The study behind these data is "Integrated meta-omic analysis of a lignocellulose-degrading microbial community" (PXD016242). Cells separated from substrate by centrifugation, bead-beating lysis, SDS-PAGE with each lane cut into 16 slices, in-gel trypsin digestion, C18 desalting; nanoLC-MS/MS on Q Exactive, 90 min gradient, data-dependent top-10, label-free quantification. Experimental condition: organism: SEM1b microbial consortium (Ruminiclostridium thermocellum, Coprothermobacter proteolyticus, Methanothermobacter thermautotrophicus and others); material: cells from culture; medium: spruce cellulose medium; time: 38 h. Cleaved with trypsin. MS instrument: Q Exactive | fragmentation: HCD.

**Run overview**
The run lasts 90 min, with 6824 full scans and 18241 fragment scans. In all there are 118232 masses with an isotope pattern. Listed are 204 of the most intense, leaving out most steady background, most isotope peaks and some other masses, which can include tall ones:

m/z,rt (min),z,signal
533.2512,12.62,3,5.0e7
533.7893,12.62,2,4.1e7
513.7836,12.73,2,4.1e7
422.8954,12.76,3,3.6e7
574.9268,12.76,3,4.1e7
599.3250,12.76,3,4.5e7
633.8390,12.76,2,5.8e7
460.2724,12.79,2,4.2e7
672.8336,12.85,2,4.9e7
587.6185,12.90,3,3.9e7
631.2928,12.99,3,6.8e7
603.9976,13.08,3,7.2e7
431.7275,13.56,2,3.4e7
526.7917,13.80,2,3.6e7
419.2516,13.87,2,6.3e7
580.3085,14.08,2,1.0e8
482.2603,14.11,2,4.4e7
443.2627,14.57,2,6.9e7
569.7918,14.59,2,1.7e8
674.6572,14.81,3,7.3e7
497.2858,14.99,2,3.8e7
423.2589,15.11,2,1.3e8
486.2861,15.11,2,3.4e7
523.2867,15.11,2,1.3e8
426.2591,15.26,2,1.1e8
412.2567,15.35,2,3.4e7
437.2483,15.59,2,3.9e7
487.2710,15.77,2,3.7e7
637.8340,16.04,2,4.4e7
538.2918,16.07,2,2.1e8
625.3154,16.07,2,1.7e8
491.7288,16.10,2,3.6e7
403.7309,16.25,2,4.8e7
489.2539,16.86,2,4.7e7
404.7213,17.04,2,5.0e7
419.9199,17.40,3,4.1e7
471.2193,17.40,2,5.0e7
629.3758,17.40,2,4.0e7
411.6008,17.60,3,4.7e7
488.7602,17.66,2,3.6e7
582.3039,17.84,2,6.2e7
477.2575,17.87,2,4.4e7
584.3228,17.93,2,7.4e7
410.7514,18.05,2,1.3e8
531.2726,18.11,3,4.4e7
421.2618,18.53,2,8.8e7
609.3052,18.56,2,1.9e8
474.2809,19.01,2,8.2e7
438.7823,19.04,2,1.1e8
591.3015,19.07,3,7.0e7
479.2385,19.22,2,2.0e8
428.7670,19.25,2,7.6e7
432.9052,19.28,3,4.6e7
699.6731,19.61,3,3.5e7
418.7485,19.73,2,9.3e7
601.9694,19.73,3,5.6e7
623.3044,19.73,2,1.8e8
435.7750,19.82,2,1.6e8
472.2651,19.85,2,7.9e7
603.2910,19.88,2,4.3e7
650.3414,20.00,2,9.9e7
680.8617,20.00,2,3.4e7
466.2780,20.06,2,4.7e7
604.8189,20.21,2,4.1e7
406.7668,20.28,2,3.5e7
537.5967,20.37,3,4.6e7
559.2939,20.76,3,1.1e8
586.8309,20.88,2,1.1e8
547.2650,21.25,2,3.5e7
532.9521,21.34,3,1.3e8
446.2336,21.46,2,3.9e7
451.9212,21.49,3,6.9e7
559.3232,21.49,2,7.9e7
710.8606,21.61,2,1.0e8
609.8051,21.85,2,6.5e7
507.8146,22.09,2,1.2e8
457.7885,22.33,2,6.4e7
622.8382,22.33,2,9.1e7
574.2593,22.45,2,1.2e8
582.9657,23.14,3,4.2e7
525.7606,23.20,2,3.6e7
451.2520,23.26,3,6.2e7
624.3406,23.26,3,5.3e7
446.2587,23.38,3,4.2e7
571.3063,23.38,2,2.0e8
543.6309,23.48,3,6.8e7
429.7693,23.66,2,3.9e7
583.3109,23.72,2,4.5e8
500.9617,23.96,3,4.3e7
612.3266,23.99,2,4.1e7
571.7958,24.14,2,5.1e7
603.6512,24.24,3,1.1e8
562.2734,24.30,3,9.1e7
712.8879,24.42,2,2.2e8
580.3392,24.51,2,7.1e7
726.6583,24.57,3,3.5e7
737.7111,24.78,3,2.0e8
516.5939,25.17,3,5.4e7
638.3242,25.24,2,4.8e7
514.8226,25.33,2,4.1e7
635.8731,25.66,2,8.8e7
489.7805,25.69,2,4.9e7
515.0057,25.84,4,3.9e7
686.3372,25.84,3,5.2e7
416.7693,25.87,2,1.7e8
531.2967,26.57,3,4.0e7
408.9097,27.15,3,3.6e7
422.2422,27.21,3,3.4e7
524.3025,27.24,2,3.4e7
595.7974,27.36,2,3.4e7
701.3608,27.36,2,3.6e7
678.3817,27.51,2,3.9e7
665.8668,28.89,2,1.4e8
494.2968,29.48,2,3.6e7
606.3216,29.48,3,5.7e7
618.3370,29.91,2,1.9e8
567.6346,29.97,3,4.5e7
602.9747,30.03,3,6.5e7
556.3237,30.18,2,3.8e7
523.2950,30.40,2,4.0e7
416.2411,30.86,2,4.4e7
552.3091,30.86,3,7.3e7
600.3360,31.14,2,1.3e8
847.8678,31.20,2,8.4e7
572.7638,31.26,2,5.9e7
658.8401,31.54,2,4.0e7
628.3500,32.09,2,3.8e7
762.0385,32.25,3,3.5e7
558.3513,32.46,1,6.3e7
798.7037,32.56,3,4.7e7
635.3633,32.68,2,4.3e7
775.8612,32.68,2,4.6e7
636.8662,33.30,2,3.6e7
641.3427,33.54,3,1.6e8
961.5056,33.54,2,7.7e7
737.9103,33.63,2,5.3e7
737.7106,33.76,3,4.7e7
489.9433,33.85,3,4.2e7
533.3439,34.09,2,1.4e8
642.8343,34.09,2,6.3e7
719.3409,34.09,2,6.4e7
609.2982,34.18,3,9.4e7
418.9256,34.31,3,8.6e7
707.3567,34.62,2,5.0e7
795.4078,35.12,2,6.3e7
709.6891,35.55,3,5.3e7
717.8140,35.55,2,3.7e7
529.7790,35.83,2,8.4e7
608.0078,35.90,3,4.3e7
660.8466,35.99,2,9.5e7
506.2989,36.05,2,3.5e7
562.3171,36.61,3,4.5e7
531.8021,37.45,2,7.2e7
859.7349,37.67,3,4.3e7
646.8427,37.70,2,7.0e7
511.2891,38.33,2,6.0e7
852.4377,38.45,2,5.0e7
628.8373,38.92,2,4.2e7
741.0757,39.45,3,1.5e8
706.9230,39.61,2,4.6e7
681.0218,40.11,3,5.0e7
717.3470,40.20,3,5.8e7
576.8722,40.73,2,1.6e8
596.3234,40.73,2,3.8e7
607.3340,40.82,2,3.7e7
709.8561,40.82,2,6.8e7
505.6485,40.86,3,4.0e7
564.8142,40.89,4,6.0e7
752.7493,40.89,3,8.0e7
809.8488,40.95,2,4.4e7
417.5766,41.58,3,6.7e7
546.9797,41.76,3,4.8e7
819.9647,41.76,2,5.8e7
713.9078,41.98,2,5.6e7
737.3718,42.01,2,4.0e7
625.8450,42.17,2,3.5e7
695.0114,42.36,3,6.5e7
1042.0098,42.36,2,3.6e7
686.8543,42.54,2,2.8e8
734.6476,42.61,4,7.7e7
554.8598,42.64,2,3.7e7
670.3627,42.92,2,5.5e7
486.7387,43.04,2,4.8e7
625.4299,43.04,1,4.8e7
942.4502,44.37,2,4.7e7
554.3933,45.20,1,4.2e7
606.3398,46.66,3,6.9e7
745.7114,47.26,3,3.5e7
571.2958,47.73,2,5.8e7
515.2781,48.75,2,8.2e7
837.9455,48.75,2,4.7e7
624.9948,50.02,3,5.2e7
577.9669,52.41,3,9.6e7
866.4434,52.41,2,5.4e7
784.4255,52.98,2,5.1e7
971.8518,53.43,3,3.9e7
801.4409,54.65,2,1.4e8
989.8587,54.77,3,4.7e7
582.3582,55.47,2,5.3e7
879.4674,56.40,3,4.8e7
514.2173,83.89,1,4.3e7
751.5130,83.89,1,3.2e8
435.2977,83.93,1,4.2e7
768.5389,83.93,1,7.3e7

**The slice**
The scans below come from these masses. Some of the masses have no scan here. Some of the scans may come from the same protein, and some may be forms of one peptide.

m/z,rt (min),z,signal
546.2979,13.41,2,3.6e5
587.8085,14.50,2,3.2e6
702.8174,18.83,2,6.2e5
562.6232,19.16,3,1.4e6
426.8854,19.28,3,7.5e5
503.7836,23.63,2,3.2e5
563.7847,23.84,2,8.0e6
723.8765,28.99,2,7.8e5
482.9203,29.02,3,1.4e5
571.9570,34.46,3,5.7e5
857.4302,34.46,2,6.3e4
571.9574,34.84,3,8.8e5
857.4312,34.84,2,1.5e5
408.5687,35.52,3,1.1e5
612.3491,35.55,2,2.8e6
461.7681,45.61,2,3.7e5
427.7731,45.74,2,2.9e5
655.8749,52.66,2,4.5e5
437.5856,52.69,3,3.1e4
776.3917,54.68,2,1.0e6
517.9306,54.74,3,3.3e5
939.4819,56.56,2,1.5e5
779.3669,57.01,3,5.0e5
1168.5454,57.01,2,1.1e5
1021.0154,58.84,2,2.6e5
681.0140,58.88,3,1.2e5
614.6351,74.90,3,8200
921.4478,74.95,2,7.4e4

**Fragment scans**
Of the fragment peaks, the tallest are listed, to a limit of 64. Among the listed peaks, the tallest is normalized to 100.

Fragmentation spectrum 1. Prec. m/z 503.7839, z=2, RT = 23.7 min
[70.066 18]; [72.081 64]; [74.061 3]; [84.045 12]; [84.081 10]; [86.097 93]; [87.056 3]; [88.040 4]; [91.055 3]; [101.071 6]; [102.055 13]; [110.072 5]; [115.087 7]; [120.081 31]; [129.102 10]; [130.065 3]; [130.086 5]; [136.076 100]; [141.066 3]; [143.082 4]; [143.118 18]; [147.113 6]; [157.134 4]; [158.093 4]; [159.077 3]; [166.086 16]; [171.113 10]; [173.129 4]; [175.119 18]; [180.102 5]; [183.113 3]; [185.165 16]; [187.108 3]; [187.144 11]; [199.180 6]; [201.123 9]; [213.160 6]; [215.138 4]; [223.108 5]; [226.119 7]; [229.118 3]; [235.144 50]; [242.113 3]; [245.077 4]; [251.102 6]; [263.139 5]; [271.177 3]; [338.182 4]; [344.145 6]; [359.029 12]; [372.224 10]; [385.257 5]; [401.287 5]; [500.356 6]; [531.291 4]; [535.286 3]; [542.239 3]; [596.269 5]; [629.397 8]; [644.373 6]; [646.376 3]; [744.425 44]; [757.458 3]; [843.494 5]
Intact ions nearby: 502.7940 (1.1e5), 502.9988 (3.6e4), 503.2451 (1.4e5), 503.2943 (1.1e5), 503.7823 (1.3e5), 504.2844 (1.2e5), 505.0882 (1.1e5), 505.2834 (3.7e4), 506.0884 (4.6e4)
Identified fragments: immonium V at 72.08, immonium E-18 at 84.05, immonium L/I at 86.10, immonium D at 88.04, immonium E at 102.06, immonium Y at 136.08, y1-17 at 158.09, y1 at 175.12, int(VI-28) at 185.17, int(EV-28) at 201.12, int(VI) at 213.16, int(EV) at 229.12, a2 at 235.14, int(DE) at 245.08, b2 at 263.14, y2-17 at 271.18, int(VDE) at 344.15, y3 at 401.29, y4 at 500.36, y5 at 629.40, y6 at 744.43, y7 at 843.49
Ranked matches:
1. YVDEVIIR, probability 99%
Source protein: Large ribosomal subunit protein uL6 (rplF, L7VMY2, Thermoclostridium stercorarium)

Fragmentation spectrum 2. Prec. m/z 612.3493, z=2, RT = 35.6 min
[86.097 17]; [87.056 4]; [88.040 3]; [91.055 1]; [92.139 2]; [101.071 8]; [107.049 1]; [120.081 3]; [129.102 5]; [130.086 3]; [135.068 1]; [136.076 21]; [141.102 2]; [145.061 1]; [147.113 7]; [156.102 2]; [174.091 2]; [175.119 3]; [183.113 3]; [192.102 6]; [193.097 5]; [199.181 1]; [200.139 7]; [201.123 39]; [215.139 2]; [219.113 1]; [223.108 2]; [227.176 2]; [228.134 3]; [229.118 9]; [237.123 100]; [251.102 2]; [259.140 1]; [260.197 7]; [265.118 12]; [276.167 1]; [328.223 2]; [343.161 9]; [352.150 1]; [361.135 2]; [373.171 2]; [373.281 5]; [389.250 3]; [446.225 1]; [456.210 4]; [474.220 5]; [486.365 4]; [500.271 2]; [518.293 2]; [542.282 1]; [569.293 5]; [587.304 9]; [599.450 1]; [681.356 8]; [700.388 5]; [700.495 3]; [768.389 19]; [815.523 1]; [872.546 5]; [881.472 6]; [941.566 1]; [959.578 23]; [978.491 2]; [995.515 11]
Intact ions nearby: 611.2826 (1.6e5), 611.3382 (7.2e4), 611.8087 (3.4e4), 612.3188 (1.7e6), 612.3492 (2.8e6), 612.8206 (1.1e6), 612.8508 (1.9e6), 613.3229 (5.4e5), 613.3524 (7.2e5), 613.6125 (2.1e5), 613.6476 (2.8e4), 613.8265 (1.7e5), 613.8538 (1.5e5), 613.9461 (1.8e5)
Identified fragments: immonium L/I at 86.10, immonium D at 88.04, y1-18 at 129.10, y1-17 at 130.09, immonium Y at 136.08, int(SG) at 145.06, y1 at 147.11, int(LL-28) at 199.18, int(TL) at 215.14, int(YS-28) at 223.11, int(LL) at 227.18, a2 at 237.12, int(YS) at 251.10, y2 at 260.20, b2 at 265.12, int(TLL) at 328.22, b3 at 352.15, int(SGDT) at 361.14, y3 at 373.28, y4 at 486.37, y5 at 599.45, y6 at 700.50, y7 at 815.52, y8 at 872.55, y9-18 at 941.57, y9 at 959.58
Ranked matches:
1. TYSGDTLLILK, probability 99%
Source protein: Uncharacterized protein (COPRO5265_1216, B5Y9S5, Coprothermobacter proteolyticus)
Likely interfering peptide: DINLSYELTR (2+, m/z 612.32): y1 at 175.12, b2 at 229.12, y2 at 276.17, b3 at 343.16, y3 at 389.25, y4 at 518.29, y5 at 681.36, y6 at 768.39, y7 at 881.47, y8 at 995.52

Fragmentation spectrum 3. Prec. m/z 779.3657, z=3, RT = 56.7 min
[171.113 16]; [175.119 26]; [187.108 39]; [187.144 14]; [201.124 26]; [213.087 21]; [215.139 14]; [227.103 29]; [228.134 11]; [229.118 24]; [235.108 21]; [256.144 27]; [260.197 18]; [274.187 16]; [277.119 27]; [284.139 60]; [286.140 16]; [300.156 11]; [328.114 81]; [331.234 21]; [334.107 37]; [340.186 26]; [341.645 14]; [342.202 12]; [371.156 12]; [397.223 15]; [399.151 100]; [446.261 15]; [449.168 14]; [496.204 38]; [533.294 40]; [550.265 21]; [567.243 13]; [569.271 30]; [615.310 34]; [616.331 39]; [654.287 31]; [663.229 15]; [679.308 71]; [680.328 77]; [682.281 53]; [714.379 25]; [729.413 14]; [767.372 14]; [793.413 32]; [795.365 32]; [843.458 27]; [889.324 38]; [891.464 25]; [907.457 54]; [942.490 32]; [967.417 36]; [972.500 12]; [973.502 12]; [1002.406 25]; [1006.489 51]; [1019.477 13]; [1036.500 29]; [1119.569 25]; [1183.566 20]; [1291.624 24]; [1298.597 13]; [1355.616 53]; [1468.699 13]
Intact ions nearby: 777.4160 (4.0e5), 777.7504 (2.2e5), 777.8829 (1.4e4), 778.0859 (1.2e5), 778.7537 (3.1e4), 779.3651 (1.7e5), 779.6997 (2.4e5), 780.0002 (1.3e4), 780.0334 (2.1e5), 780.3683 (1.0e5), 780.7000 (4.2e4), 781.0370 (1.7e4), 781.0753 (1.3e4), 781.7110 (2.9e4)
Identified fragments: b2 at 187.11, y2 at 260.20, int(LGD) at 286.14, int(DAL) at 300.16, int(PDD) at 328.11, y3 at 331.23, int(PWL) at 397.22, int(PDDA) at 399.15, y4 at 446.26, int(GDFE) at 449.17, b5-18 at 496.20, y5 at 533.29, b6-18 at 567.24, int(PWLGD) at 569.27, y6-64 at 616.33, y6 at 680.33, int(PDDAPW) at 682.28, y7-64 at 729.41, y7 at 793.41, y8-64 at 843.46, y8 at 907.46, y9-64 at 972.50, y9-64 M+1 at 973.50, y9-17 at 1019.48, y9 at 1036.50, y10-64 at 1119.57, y10 at 1183.57, y12-64 at 1291.62, y11 at 1298.60, y12 at 1355.62, y13 at 1468.70
Ranked matches:
1. SVPDDAPWLGDFENIM[+15.9949]SDALK, probability 99%
Source protein: Uncharacterized protein (COPRO5265_1216, B5Y9S5, Coprothermobacter proteolyticus)

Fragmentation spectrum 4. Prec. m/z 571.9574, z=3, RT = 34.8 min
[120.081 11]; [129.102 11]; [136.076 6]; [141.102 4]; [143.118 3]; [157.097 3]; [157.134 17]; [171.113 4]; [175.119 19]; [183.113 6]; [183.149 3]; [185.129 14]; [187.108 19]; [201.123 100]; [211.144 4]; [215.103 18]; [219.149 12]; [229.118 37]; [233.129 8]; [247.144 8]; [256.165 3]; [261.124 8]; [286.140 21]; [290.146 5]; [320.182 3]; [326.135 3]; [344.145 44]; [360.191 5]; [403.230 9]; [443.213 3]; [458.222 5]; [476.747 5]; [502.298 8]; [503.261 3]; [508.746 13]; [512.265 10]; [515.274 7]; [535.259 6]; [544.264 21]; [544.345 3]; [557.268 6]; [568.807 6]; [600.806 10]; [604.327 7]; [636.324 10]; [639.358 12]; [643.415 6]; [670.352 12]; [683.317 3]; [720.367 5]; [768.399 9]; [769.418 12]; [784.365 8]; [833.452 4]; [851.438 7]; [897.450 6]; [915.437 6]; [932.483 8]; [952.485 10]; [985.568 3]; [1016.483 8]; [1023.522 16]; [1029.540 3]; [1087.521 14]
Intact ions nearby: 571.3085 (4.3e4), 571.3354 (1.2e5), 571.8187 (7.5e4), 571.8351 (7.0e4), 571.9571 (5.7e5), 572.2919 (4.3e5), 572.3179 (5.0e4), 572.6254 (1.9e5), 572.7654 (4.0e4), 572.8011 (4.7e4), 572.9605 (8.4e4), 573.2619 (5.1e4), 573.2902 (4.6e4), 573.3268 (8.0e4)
Identified fragments: int(VA-28) at 143.12, int(AI-28) at 157.13, int(VA) at 171.11, y1 at 175.12, int(AI) at 185.13, int(DV-28) at 187.11, a2 at 201.12, int(DV) at 215.10, b2 at 229.12, int(AIA) at 256.17, int(DVA) at 286.14, y2 at 290.15, y5(2+) at 320.18, b3-18 at 326.14, b3 at 344.15, y3 at 403.23, b4 at 443.21, y7(2+) at 458.22, y8-64(2+) at 476.75, y4 at 502.30, y8(2+) at 508.75, y9-64(2+) at 512.27, y9-18(2+) at 535.26, y9(2+) at 544.26, y10-64(2+) at 568.81, y10(2+) at 600.81, y11-64(2+) at 604.33, y11(2+) at 636.32, y5 at 639.36, y6 at 768.40, y7-64 at 851.44, y7 at 915.44, y8-64 at 952.49, y8 at 1016.48, y9-64 at 1023.52, y9 at 1087.52
Ranked matches:
1. DLDVAIATM[+15.9949]EHVLDR, probability 99%
Source protein: Uncharacterized protein (COPRO5265_1216, B5Y9S5, Coprothermobacter proteolyticus)

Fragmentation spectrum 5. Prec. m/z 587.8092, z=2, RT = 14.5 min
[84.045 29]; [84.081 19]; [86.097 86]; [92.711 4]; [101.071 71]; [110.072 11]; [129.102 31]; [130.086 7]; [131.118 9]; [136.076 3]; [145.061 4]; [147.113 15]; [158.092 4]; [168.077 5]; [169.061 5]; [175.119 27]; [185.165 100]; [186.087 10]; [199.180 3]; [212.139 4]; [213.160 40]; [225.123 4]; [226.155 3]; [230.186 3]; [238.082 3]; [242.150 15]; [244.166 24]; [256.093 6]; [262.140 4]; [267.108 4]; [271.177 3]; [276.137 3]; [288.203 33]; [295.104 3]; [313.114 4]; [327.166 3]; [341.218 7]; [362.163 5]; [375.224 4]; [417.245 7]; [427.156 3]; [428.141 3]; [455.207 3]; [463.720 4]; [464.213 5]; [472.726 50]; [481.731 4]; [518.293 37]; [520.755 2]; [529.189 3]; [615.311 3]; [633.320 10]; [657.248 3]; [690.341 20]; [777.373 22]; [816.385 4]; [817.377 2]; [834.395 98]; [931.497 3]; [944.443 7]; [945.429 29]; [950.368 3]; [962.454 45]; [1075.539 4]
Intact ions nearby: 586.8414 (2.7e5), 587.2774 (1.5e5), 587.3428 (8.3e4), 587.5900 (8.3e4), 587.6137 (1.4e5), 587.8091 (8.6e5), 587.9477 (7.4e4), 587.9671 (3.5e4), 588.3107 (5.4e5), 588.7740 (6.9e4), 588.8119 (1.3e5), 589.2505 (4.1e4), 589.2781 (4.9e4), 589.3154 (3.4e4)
Identified fragments: immonium E-18 at 84.05, immonium L/I at 86.10, immonium Q at 101.07, int(GS) at 145.06, y1-17 at 158.09, y1 at 175.12, a2 at 185.17, int(QG) at 186.09, b2 at 213.16, int(LQ) at 242.15, y2-17 at 271.18, y2 at 288.20, b3 at 341.22, y3 at 417.25, y9-18(2+) at 472.73, y9(2+) at 481.73, y4 at 518.29, y5-18 at 615.31, y5 at 633.32, y6 at 690.34, y7 at 777.37, y8-18 at 816.39, y8 at 834.40, y9-18 at 944.44, y9-17 at 945.43, y9 at 962.45, y10 at 1075.54
Ranked matches:
1. VLQGSGDTEIR, probability 99%
Source protein: Uncharacterized protein (COPRO5265_1216, B5Y9S5, Coprothermobacter proteolyticus)

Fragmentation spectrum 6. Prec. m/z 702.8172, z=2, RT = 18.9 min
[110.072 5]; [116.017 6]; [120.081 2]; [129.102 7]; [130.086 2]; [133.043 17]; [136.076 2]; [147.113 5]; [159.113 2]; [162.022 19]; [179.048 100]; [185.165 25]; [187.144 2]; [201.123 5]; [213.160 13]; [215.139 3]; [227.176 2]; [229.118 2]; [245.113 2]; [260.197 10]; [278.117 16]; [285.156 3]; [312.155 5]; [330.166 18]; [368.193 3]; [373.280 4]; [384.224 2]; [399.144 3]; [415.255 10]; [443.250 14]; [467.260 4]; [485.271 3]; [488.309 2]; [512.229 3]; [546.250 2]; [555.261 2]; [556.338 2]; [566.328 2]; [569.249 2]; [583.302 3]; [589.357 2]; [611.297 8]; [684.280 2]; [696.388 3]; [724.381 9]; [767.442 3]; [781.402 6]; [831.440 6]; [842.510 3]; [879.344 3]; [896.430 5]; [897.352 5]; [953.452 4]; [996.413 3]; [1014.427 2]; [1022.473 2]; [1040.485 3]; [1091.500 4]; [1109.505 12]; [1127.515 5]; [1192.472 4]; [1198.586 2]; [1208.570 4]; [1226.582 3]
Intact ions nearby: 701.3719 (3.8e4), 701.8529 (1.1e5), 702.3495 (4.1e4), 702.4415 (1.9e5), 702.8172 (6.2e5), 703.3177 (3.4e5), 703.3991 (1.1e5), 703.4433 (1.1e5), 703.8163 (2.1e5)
Identified fragments: no assignments
Ranked matches: not identified

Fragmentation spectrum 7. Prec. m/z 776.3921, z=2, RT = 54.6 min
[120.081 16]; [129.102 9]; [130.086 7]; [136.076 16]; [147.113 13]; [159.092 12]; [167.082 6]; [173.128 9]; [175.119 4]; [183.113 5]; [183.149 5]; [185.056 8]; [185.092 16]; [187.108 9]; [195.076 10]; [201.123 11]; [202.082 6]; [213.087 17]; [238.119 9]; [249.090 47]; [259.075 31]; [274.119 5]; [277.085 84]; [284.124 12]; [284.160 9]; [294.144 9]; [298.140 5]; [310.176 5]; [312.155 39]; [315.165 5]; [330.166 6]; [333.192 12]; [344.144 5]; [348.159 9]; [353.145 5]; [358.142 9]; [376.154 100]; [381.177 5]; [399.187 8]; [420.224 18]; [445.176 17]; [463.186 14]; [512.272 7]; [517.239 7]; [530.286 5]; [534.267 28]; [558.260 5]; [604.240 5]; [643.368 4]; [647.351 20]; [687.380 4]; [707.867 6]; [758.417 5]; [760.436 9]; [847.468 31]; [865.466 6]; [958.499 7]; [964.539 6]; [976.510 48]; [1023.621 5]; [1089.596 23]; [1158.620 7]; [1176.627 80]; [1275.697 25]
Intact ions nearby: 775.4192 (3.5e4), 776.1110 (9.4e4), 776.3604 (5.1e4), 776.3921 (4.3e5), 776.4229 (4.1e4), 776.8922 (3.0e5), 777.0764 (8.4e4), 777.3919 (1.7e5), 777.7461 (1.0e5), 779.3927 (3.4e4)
Identified fragments: y1-18 at 129.10, y1-17 at 130.09, y1 at 147.11, immonium W at 159.09, int(SI-28) at 173.13, int(SI-18) at 183.11, int(VS) at 187.11, int(SI) at 201.12, int(NS) at 202.08, b2-64 at 213.09, a2 at 249.09, b2-18 at 259.08, int(SW) at 274.12, b2 at 277.09, b3-64 at 312.16, int(LNS) at 315.17, int(SIE) at 330.17, y2 at 333.19, a3 at 348.16, b3-18 at 358.14, b3 at 376.15, b4-64 at 399.19, y3 at 420.22, b4-18 at 445.18, b4 at 463.19, b5-64 at 512.27, y4-17 at 517.24, y4 at 534.27, b5-18 at 558.26, y5 at 647.35, y6 at 760.44, y7 at 847.47, y8-18 at 958.50, y8 at 976.51, y9 at 1089.60, y10-18 at 1158.62, y10 at 1176.63, y11 at 1275.70
Ranked matches:
1. M[+15.9949]EVSIESLLNSWK, probability 99%
Source protein: Uncharacterized protein (COPRO5265_1216, B5Y9S5, Coprothermobacter proteolyticus)

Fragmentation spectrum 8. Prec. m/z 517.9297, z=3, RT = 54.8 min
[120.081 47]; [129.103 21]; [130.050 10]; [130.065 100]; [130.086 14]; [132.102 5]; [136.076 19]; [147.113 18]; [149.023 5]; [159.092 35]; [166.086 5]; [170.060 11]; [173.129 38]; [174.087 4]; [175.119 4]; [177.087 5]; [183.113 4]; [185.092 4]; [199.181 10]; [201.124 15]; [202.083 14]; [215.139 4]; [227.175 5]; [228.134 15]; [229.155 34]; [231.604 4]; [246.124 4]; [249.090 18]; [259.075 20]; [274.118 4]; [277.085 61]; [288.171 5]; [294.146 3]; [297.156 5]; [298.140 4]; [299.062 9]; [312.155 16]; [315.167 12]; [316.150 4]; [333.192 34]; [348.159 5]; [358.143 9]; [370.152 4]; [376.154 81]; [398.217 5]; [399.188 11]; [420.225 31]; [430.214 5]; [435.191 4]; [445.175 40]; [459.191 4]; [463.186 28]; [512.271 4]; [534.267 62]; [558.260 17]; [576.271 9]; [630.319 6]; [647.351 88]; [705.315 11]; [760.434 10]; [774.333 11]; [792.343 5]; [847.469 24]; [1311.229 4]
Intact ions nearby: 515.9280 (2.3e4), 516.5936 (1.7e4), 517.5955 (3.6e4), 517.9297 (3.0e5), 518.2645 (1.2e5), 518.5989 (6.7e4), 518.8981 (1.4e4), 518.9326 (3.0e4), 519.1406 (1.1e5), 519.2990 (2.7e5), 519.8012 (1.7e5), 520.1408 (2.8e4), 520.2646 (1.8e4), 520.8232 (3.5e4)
The same neutral mass as scan 7, at another charge and at about the same time. The peaks in common include that scan's b4, y1, y2, y3, y4, y5, y6 and y7.
Identified fragments: y1-18 at 129.10, y1-17 at 130.09, y1 at 147.11, immonium W at 159.09, int(SI-28) at 173.13, int(NS-28) at 174.09, int(SI-18) at 183.11, int(LL-28) at 199.18, int(SI) at 201.12, int(NS) at 202.08, int(LL) at 227.18, int(LN) at 228.13, int(SW-28) at 246.12, a2 at 249.09, b2-18 at 259.08, int(SW) at 274.12, b2 at 277.09, int(LNS-18) at 297.16, int(EVS-18) at 298.14, b3-64 at 312.16, int(LNS) at 315.17, int(EVS) at 316.15, y2 at 333.19, a3 at 348.16, b3-18 at 358.14, b3 at 376.15, b4-64 at 399.19, y3 at 420.23, a4 at 435.19, b4-18 at 445.18, b4 at 463.19, b5-64 at 512.27, y4 at 534.27, b5-18 at 558.26, b5 at 576.27, y5-17 at 630.32, y5 at 647.35, b6 at 705.32, y6 at 760.43, b7-18 at 774.33, b7 at 792.34, y7 at 847.47
Ranked matches:
1. M[+15.9949]EVSIESLLNSWK, probability 99%
Source protein: Uncharacterized protein (COPRO5265_1216, B5Y9S5, Coprothermobacter proteolyticus)

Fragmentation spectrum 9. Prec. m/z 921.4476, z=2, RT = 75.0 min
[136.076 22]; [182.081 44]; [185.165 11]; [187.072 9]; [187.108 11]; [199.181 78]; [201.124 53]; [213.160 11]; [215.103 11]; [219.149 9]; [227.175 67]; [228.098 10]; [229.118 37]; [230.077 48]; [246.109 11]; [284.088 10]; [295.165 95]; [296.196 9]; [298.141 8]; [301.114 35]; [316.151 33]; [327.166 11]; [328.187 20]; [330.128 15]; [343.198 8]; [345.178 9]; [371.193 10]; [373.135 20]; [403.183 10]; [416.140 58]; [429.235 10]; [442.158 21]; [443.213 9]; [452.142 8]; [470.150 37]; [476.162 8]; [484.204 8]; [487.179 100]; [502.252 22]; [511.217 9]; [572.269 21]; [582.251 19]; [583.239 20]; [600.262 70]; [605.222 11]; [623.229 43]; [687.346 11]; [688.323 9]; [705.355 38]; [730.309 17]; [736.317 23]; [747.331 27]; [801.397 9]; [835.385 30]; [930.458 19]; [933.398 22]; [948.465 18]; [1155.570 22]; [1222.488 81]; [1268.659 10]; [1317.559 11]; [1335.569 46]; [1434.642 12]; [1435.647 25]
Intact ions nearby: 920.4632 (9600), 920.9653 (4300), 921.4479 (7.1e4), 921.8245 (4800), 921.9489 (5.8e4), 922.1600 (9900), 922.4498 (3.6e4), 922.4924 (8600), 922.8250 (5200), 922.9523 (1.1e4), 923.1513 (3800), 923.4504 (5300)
Identified fragments: immonium Y at 136.08, y1 at 182.08, int(LV-28) at 185.17, int(DA) at 187.07, int(LL-28) at 199.18, int(DL-28) at 201.12, int(LV) at 213.16, int(LL) at 227.18, int(DL) at 229.12, b2 at 230.08, b3-17 at 284.09, y2 at 295.17, int(SDL-18) at 298.14, b3 at 301.11, int(SDL) at 316.15, int(DLV) at 328.19, int(ADAI) at 371.19, int(DADA) at 373.14, int(SSDL) at 403.18, b4 at 416.14, b5-17 at 470.15, b5 at 487.18, a6 at 572.27, b6-18 at 582.25, b6-17 at 583.24, b6 at 600.26, b7-17 at 730.31, b7 at 747.33, b9 at 933.40, b12 at 1222.49, b13-18 at 1317.56, b13 at 1335.57, b14 at 1434.64
Ranked matches:
1. NDADAIFGESSDLVLLY, probability 99%
Source protein: Uncharacterized protein (COPRO5265_1216, B5Y9S5, Coprothermobacter proteolyticus)

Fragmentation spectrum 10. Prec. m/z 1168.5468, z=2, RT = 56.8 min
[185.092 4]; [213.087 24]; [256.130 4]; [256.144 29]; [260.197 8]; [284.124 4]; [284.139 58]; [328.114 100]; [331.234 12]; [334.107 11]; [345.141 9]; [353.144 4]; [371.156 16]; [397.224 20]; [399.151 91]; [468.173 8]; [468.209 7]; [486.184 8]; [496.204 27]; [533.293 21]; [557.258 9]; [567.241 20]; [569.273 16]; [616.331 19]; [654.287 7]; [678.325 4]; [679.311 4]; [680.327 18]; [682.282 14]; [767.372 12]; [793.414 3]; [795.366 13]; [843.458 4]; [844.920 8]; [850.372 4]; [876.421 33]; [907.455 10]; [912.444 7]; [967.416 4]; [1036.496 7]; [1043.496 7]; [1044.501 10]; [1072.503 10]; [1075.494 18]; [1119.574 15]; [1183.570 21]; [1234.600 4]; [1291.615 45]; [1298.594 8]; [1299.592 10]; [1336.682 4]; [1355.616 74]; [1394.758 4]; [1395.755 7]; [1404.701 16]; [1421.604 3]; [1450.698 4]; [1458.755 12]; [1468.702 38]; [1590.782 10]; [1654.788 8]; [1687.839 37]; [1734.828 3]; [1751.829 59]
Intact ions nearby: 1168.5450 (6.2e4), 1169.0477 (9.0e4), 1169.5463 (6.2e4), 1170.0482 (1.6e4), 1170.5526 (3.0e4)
Same neutral mass as scan 3, in a different charge state and at about the same time. Recurring here: scan 3's y6, y7, y8, y9, y10, y11, y12 and y13.
Identified fragments: y2 at 260.20, int(DAP) at 284.12, int(PDD) at 328.11, y3 at 331.23, int(PWL) at 397.22, int(PDDA) at 399.15, b5-18 at 496.20, y5 at 533.29, b6-18 at 567.24, int(PWLGD) at 569.27, y6-64 at 616.33, y6 at 680.33, int(PDDAPW) at 682.28, y7 at 793.41, y8-64 at 843.46, b8-18 at 850.37, y15(2+) at 876.42, y8 at 907.46, y9 at 1036.50, y19-64(2+) at 1043.50, y19(2+) at 1075.49, y10-64 at 1119.57, y10 at 1183.57, y11-64 at 1234.60, y12-64 at 1291.62, y11 at 1298.59, y11 M+1 at 1299.59, y12 at 1355.62, y13-64 at 1404.70, y13-18 at 1450.70, y13 at 1468.70, y14-64 at 1590.78, y14 at 1654.79, y15-64 at 1687.84, y15 at 1751.83
Ranked matches:
1. SVPDDAPWLGDFENIM[+15.9949]SDALK, probability 99%
Source protein: Uncharacterized protein (COPRO5265_1216, B5Y9S5, Coprothermobacter proteolyticus)

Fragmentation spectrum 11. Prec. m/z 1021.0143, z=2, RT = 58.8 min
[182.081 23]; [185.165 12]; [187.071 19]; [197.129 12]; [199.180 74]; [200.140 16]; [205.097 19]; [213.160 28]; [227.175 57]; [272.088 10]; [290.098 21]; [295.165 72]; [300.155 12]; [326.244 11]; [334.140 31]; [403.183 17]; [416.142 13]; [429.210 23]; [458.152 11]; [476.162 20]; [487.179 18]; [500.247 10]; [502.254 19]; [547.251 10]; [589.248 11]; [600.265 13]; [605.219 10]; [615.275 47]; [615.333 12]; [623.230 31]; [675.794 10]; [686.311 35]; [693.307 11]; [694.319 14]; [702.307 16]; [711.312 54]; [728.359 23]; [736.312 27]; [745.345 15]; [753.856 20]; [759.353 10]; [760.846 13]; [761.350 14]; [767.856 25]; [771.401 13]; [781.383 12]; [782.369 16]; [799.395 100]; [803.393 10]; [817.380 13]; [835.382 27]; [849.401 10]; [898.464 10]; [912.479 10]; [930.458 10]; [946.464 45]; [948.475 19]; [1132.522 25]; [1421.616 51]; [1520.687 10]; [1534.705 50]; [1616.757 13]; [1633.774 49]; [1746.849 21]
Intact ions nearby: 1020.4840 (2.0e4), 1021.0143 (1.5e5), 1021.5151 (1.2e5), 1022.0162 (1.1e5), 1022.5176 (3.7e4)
Compared with scan 9, this peptide measures about 199.13 Da heavier. Shared peaks include scan 9's y1 and y2. Moved by the same mass: scan 9's b2 to 429.21 (b4 here), b3 to 500.25 (b5 here), b4 to 615.28 (b6 here), b5 to 686.31 (b7 here), b6 to 799.40 (b8 here).
Identified fragments: y1 at 182.08, int(LV-28) at 185.17, int(DA) at 187.07, int(LL-28) at 199.18, b2 at 200.14, int(FG) at 205.10, int(LV) at 213.16, int(LL) at 227.18, int(SSD-18) at 272.09, int(SSD) at 290.10, y2 at 295.17, int(DAI) at 300.16, int(LVL) at 326.24, int(FGE) at 334.14, int(SSDL) at 403.18, int(NDAD) at 416.14, b4 at 429.21, b5 at 500.25, b6 at 615.28, b7 at 686.31, b14-18(2+) at 702.31, b14(2+) at 711.31, b15(2+) at 767.86, a8 at 771.40, b8-18 at 781.38, b8-17 at 782.37, b8 at 799.40, b9 at 946.46, b11 at 1132.52, b14 at 1421.62, b15 at 1534.71, b16-17 at 1616.76, b16 at 1633.77, b17 at 1746.85
Ranked matches:
1. AKNDADAIFGESSDLVLLY, probability 99%
Source protein: Uncharacterized protein (COPRO5265_1216, B5Y9S5, Coprothermobacter proteolyticus)

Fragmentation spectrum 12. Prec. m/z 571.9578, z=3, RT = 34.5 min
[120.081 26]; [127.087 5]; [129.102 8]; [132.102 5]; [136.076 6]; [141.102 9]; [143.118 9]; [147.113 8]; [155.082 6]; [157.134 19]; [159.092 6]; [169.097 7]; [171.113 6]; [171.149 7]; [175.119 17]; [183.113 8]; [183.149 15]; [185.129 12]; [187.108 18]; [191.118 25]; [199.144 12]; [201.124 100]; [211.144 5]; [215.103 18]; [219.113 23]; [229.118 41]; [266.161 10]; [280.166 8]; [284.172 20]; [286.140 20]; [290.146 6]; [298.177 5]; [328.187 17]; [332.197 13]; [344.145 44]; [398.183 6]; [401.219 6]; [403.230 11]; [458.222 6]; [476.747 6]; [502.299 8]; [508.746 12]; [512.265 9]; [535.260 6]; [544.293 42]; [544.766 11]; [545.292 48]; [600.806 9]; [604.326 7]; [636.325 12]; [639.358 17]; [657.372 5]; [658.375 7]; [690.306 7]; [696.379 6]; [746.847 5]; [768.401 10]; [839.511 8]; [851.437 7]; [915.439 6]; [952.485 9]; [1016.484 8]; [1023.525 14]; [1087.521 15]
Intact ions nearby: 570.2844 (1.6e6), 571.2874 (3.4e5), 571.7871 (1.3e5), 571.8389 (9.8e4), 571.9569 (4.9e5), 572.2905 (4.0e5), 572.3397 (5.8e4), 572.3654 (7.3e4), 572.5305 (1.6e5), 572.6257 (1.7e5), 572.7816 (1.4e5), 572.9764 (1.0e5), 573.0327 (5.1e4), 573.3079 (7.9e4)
Same precursor as scan 4 and at about the same time. Shared peaks include that scan's y6, y7, y7(2+), y8, y8(2+), y9, y10(2+) and y11(2+).
Identified fragments: y1 at 175.12, a2 at 201.12, b2 at 229.12, int(DVA) at 286.14, y2 at 290.15, int(LDV) at 328.19, b3 at 344.15, y3 at 403.23, y7(2+) at 458.22, y8-64(2+) at 476.75, y4 at 502.30, y8(2+) at 508.75, y9-18(2+) at 535.26, y10(2+) at 600.81, y11-64(2+) at 604.33, y11(2+) at 636.33, y5 at 639.36, y6 at 768.40, y7-64 at 851.44, y7 at 915.44, y8-64 at 952.49, y8 at 1016.48, y9-64 at 1023.53, y9 at 1087.52
Ranked matches:
1. DLDVAIATM[+15.9949]EHVLDR, probability 99%
Source protein: Uncharacterized protein (COPRO5265_1216, B5Y9S5, Coprothermobacter proteolyticus)

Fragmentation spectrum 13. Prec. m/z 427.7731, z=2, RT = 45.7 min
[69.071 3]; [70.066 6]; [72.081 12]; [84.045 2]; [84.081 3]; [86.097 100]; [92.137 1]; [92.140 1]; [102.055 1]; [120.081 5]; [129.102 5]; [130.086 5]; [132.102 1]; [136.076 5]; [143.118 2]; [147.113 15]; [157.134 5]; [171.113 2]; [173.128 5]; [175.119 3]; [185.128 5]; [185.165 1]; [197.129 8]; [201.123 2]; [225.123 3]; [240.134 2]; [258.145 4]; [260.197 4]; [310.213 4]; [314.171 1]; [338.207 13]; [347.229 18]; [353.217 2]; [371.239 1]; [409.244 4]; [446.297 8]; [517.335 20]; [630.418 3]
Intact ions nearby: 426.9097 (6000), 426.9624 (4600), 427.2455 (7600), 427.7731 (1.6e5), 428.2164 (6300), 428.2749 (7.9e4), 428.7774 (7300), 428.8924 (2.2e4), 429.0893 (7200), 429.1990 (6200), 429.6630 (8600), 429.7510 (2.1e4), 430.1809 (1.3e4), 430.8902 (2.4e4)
Identified fragments: immonium V at 72.08, a1 at 84.05, immonium K-17 at 84.08, immonium L/I at 86.10, y1-18 at 129.10, y1-17 at 130.09, int(AV-28) at 143.12, y1 at 147.11, int(IA-28) at 157.13, int(AV) at 171.11, int(SI-28) at 173.13, int(IA) at 185.13, a2 at 197.13, int(SI) at 201.12, b2 at 225.12, int(AVS-18) at 240.13, int(AVS) at 258.15, y2 at 260.20, a3 at 310.21, b3 at 338.21, y3 at 347.23, b4 at 409.24, y4 at 446.30, y5 at 517.34, y6 at 630.42
Ranked matches:
1. [-17.0265]-QLIAVSIK, probability 99%
Source protein: Uncharacterized protein (COPRO5265_1216, B5Y9S5, Coprothermobacter proteolyticus)

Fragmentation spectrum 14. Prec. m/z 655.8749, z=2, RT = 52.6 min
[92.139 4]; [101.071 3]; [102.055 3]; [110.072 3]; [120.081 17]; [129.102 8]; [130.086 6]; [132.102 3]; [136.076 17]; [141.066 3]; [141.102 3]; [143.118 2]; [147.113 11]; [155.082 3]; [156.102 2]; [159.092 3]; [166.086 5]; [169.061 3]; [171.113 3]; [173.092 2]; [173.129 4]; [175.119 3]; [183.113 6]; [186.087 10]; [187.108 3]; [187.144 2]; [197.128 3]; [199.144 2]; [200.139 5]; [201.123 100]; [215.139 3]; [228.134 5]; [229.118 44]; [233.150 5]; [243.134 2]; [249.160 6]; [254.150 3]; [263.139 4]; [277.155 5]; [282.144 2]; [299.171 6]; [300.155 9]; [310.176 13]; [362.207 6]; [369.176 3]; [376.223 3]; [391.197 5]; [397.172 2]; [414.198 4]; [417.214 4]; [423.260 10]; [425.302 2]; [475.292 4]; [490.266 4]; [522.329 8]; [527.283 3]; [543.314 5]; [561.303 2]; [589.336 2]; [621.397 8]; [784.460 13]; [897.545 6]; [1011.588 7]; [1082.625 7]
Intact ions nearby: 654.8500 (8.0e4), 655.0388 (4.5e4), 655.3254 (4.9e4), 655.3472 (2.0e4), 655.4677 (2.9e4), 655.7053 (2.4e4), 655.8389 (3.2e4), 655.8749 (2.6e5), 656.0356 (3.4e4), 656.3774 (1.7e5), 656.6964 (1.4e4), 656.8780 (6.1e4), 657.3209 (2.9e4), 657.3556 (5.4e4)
Identified fragments: y1-18 at 129.10, y1-17 at 130.09, immonium Y at 136.08, y1 at 147.11, int(AN) at 186.09, int(VV) at 199.14, int(NL-28) at 200.14, a2 at 201.12, int(NL) at 228.13, b2 at 229.12, int(LY-28) at 249.16, int(YV) at 263.14, int(LY) at 277.16, b3-18 at 282.14, int(LAN) at 299.17, b3 at 300.16, y2 at 310.18, int(YVV) at 362.21, int(LYV) at 376.22, int(NLY) at 391.20, b4-17 at 397.17, b4 at 414.20, y3 at 423.26, int(LYVV) at 475.29, int(NLYV) at 490.27, y4 at 522.33, b5 at 527.28, y5 at 621.40, y6 at 784.46, y7 at 897.55, y8 at 1011.59, y9 at 1082.63
Ranked matches:
1. DLANLYVVLYK, probability 99%
Source protein: Uncharacterized protein (COPRO5265_1216, B5Y9S5, Coprothermobacter proteolyticus)

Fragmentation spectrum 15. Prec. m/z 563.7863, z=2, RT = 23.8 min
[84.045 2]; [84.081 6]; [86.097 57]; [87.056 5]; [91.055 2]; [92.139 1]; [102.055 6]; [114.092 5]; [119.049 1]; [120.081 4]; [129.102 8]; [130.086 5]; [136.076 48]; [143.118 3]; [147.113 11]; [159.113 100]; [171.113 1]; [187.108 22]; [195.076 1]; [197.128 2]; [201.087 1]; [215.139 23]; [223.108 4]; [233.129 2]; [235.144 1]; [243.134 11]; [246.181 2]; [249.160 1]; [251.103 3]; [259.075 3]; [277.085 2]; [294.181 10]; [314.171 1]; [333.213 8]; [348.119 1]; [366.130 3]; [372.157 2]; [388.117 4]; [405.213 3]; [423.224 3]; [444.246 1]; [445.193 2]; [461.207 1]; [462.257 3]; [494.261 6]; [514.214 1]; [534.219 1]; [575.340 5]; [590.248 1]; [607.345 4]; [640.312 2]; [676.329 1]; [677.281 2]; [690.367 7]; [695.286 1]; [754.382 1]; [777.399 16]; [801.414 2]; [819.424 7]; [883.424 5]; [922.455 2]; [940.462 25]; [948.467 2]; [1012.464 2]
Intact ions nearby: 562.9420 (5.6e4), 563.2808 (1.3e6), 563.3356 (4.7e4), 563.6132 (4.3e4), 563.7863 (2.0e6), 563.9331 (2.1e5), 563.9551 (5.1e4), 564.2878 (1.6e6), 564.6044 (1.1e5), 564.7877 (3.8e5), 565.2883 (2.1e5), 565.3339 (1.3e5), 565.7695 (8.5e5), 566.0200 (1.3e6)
Identified fragments: immonium E-18 at 84.05, immonium K-17 at 84.08, immonium L/I at 86.10, immonium E at 102.06, y1-18 at 129.10, y1-17 at 130.09, immonium Y at 136.08, y1 at 147.11, a2 at 159.11, b2 at 187.11, int(LE-28) at 215.14, int(YS-28) at 223.11, int(LE) at 243.13, y2 at 246.18, int(YS) at 251.10, y3 at 333.21, int(YSD-18) at 348.12, int(YSD) at 366.13, y4-18 at 444.25, int(SDLE) at 445.19, y4 at 462.26, b5-18 at 534.22, y5 at 575.34, y6 at 690.37, y7 at 777.40, y8-18 at 922.46, y8 at 940.46
Ranked matches:
1. SVYSDLESVK, probability 99%
Source protein: Uncharacterized protein (COPRO5265_1216, B5Y9S5, Coprothermobacter proteolyticus)

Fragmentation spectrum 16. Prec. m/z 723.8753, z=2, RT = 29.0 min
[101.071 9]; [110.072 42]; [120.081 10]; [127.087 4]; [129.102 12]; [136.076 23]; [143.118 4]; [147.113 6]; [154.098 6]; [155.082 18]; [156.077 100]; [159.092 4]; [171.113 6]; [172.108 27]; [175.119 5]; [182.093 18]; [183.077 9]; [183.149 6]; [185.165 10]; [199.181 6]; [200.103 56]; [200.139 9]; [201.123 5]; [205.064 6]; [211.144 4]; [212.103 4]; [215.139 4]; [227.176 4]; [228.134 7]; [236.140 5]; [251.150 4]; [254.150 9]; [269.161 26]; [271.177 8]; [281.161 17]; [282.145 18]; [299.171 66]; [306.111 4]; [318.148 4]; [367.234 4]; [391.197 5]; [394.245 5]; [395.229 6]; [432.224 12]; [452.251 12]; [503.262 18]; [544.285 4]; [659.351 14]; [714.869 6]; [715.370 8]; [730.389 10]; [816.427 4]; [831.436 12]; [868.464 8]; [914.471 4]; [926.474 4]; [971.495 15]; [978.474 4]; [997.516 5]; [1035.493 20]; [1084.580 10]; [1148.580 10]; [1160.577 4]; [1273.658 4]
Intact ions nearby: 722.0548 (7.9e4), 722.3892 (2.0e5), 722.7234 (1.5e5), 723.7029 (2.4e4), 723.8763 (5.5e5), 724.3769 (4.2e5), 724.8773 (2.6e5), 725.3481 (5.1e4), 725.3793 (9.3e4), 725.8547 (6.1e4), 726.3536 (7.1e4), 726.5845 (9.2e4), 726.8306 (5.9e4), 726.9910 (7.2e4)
Identified fragments: a1 at 101.07, immonium H at 110.07, immonium Y at 136.08, int(AV-28) at 143.12, y1 at 156.08, int(AV) at 171.11, a2 at 172.11, b2-18 at 182.09, b2-17 at 183.08, b2 at 200.10, int(GM[+15.9949]) at 205.06, int(AGV) at 228.13, y2-18 at 251.15, y2 at 269.16, a3 at 271.18, b3-18 at 281.16, b3-17 at 282.15, b3 at 299.17, int(GM[+15.9949]T) at 306.11, int(LGM[+15.9949]) at 318.15, int(GVAY) at 391.20, b4-18 at 394.25, b4-17 at 395.23, y3 at 432.22, b5-17 at 452.25, y4 at 503.26, y6 at 659.35, parent-18(2+) at 714.87, parent-18(2+) M+1 at 715.37, y7 at 730.39, y8 at 831.44, y9-64 at 914.47, b10-18 at 926.47, y10-64 at 971.50, y9 at 978.47, b11-18 at 997.52, y10 at 1035.49, y11-64 at 1084.58, y11 at 1148.58, b12-18 at 1160.58, b13-18 at 1273.66
Ranked matches:
1. QAVLGM[+15.9949]TAGVAYIH, probability 99%
Source protein: Uncharacterized protein (COPRO5265_1216, B5Y9S5, Coprothermobacter proteolyticus)

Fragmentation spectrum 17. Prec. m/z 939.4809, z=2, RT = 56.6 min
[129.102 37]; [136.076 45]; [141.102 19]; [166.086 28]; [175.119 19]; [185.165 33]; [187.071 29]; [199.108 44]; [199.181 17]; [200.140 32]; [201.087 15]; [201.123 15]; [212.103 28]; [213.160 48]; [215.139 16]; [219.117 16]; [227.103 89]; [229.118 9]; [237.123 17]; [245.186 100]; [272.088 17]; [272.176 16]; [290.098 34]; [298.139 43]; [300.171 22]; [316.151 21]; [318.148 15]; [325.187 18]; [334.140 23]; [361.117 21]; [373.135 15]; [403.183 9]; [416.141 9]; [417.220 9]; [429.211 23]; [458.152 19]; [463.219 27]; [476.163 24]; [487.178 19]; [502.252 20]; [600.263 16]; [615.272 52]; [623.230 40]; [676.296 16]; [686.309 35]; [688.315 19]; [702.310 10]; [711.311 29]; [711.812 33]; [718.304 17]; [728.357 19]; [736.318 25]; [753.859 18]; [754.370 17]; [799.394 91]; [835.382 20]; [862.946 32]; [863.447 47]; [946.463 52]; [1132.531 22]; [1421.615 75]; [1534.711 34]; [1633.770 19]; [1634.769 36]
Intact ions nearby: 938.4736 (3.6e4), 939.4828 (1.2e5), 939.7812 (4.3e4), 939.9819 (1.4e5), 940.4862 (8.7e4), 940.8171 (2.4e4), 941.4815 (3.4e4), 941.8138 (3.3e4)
Compared with scan 11, the neutral mass is about 163.07 Da lighter. Recurring here: scan 11's b7, b8, b9, b11, b14, b14(2+), b15 and b16.
Identified fragments: b2 at 200.14, y2 at 245.19, int(SSD-18) at 272.09, int(SSD) at 290.10, int(SDL-18) at 298.14, int(SDL) at 316.15, int(FGE) at 334.14, int(DADA) at 373.14, int(SSDL) at 403.18, int(NDAD) at 416.14, b4 at 429.21, b10(2+) at 502.25, b6 at 615.27, b7 at 686.31, b14-18(2+) at 702.31, b14(2+) at 711.31, b14(2+) M+1 at 711.81, b8 at 799.39, b9 at 946.46, b11 at 1132.53, b14 at 1421.62, b15 at 1534.71, b16 at 1633.77, b16 M+1 at 1634.77
Ranked matches:
1. AKNDADAIFGESSDLVLL, probability 99%
Source protein: Uncharacterized protein (COPRO5265_1216, B5Y9S5, Coprothermobacter proteolyticus)

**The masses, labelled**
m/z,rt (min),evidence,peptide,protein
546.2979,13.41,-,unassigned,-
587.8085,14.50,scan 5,VLQGSGDTEIR,Uncharacterized protein (B5Y9S5)
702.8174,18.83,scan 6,unassigned,-
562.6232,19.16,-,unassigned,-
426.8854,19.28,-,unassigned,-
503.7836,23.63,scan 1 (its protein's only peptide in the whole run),YVDEVIIR,rplF (rests on one peptide)
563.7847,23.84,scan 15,SVYSDLESVK,Uncharacterized protein (B5Y9S5)
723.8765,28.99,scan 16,QAVLGM[+15.9949]TAGVAYIH,Uncharacterized protein (B5Y9S5)
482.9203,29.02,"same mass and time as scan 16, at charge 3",QAVLGM[+15.9949]TAGVAYIH,Uncharacterized protein (B5Y9S5)
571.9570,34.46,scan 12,DLDVAIATM[+15.9949]EHVLDR,Uncharacterized protein (B5Y9S5)
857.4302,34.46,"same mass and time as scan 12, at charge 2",DLDVAIATM[+15.9949]EHVLDR,Uncharacterized protein (B5Y9S5)
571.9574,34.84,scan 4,DLDVAIATM[+15.9949]EHVLDR,Uncharacterized protein (B5Y9S5)
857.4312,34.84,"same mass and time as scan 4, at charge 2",DLDVAIATM[+15.9949]EHVLDR,Uncharacterized protein (B5Y9S5)
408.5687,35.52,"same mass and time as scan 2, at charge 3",TYSGDTLLILK,Uncharacterized protein (B5Y9S5)
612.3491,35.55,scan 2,TYSGDTLLILK,Uncharacterized protein (B5Y9S5)
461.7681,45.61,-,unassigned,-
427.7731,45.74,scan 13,[-17.0265]-QLIAVSIK,Uncharacterized protein (B5Y9S5)
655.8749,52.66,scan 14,DLANLYVVLYK,Uncharacterized protein (B5Y9S5)
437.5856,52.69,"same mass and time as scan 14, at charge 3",DLANLYVVLYK,Uncharacterized protein (B5Y9S5)
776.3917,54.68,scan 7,M[+15.9949]EVSIESLLNSWK,Uncharacterized protein (B5Y9S5)
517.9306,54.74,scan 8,M[+15.9949]EVSIESLLNSWK,Uncharacterized protein (B5Y9S5)
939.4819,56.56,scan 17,AKNDADAIFGESSDLVLL,Uncharacterized protein (B5Y9S5)
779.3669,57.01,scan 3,SVPDDAPWLGDFENIM[+15.9949]SDALK,Uncharacterized protein (B5Y9S5)
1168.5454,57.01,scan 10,SVPDDAPWLGDFENIM[+15.9949]SDALK,Uncharacterized protein (B5Y9S5)
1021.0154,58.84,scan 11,AKNDADAIFGESSDLVLLY,Uncharacterized protein (B5Y9S5)
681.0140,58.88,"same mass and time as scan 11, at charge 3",AKNDADAIFGESSDLVLLY,Uncharacterized protein (B5Y9S5)
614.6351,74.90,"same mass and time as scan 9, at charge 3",NDADAIFGESSDLVLLY,Uncharacterized protein (B5Y9S5)
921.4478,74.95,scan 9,NDADAIFGESSDLVLLY,Uncharacterized protein (B5Y9S5)

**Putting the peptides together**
- Scans 2, 3, 4, 5, 7, 8, 9, 10, 11, 12, 13, 14, 15, 16 and 17: 12 peptides of Uncharacterized protein (COPRO5265_1216, B5Y9S5, Coprothermobacter proteolyticus). These scans cover residues 1-13, 83-96, 107-125, 187-197, 236-245, 326-340, 343-361 and 371-402 of its 438 residues.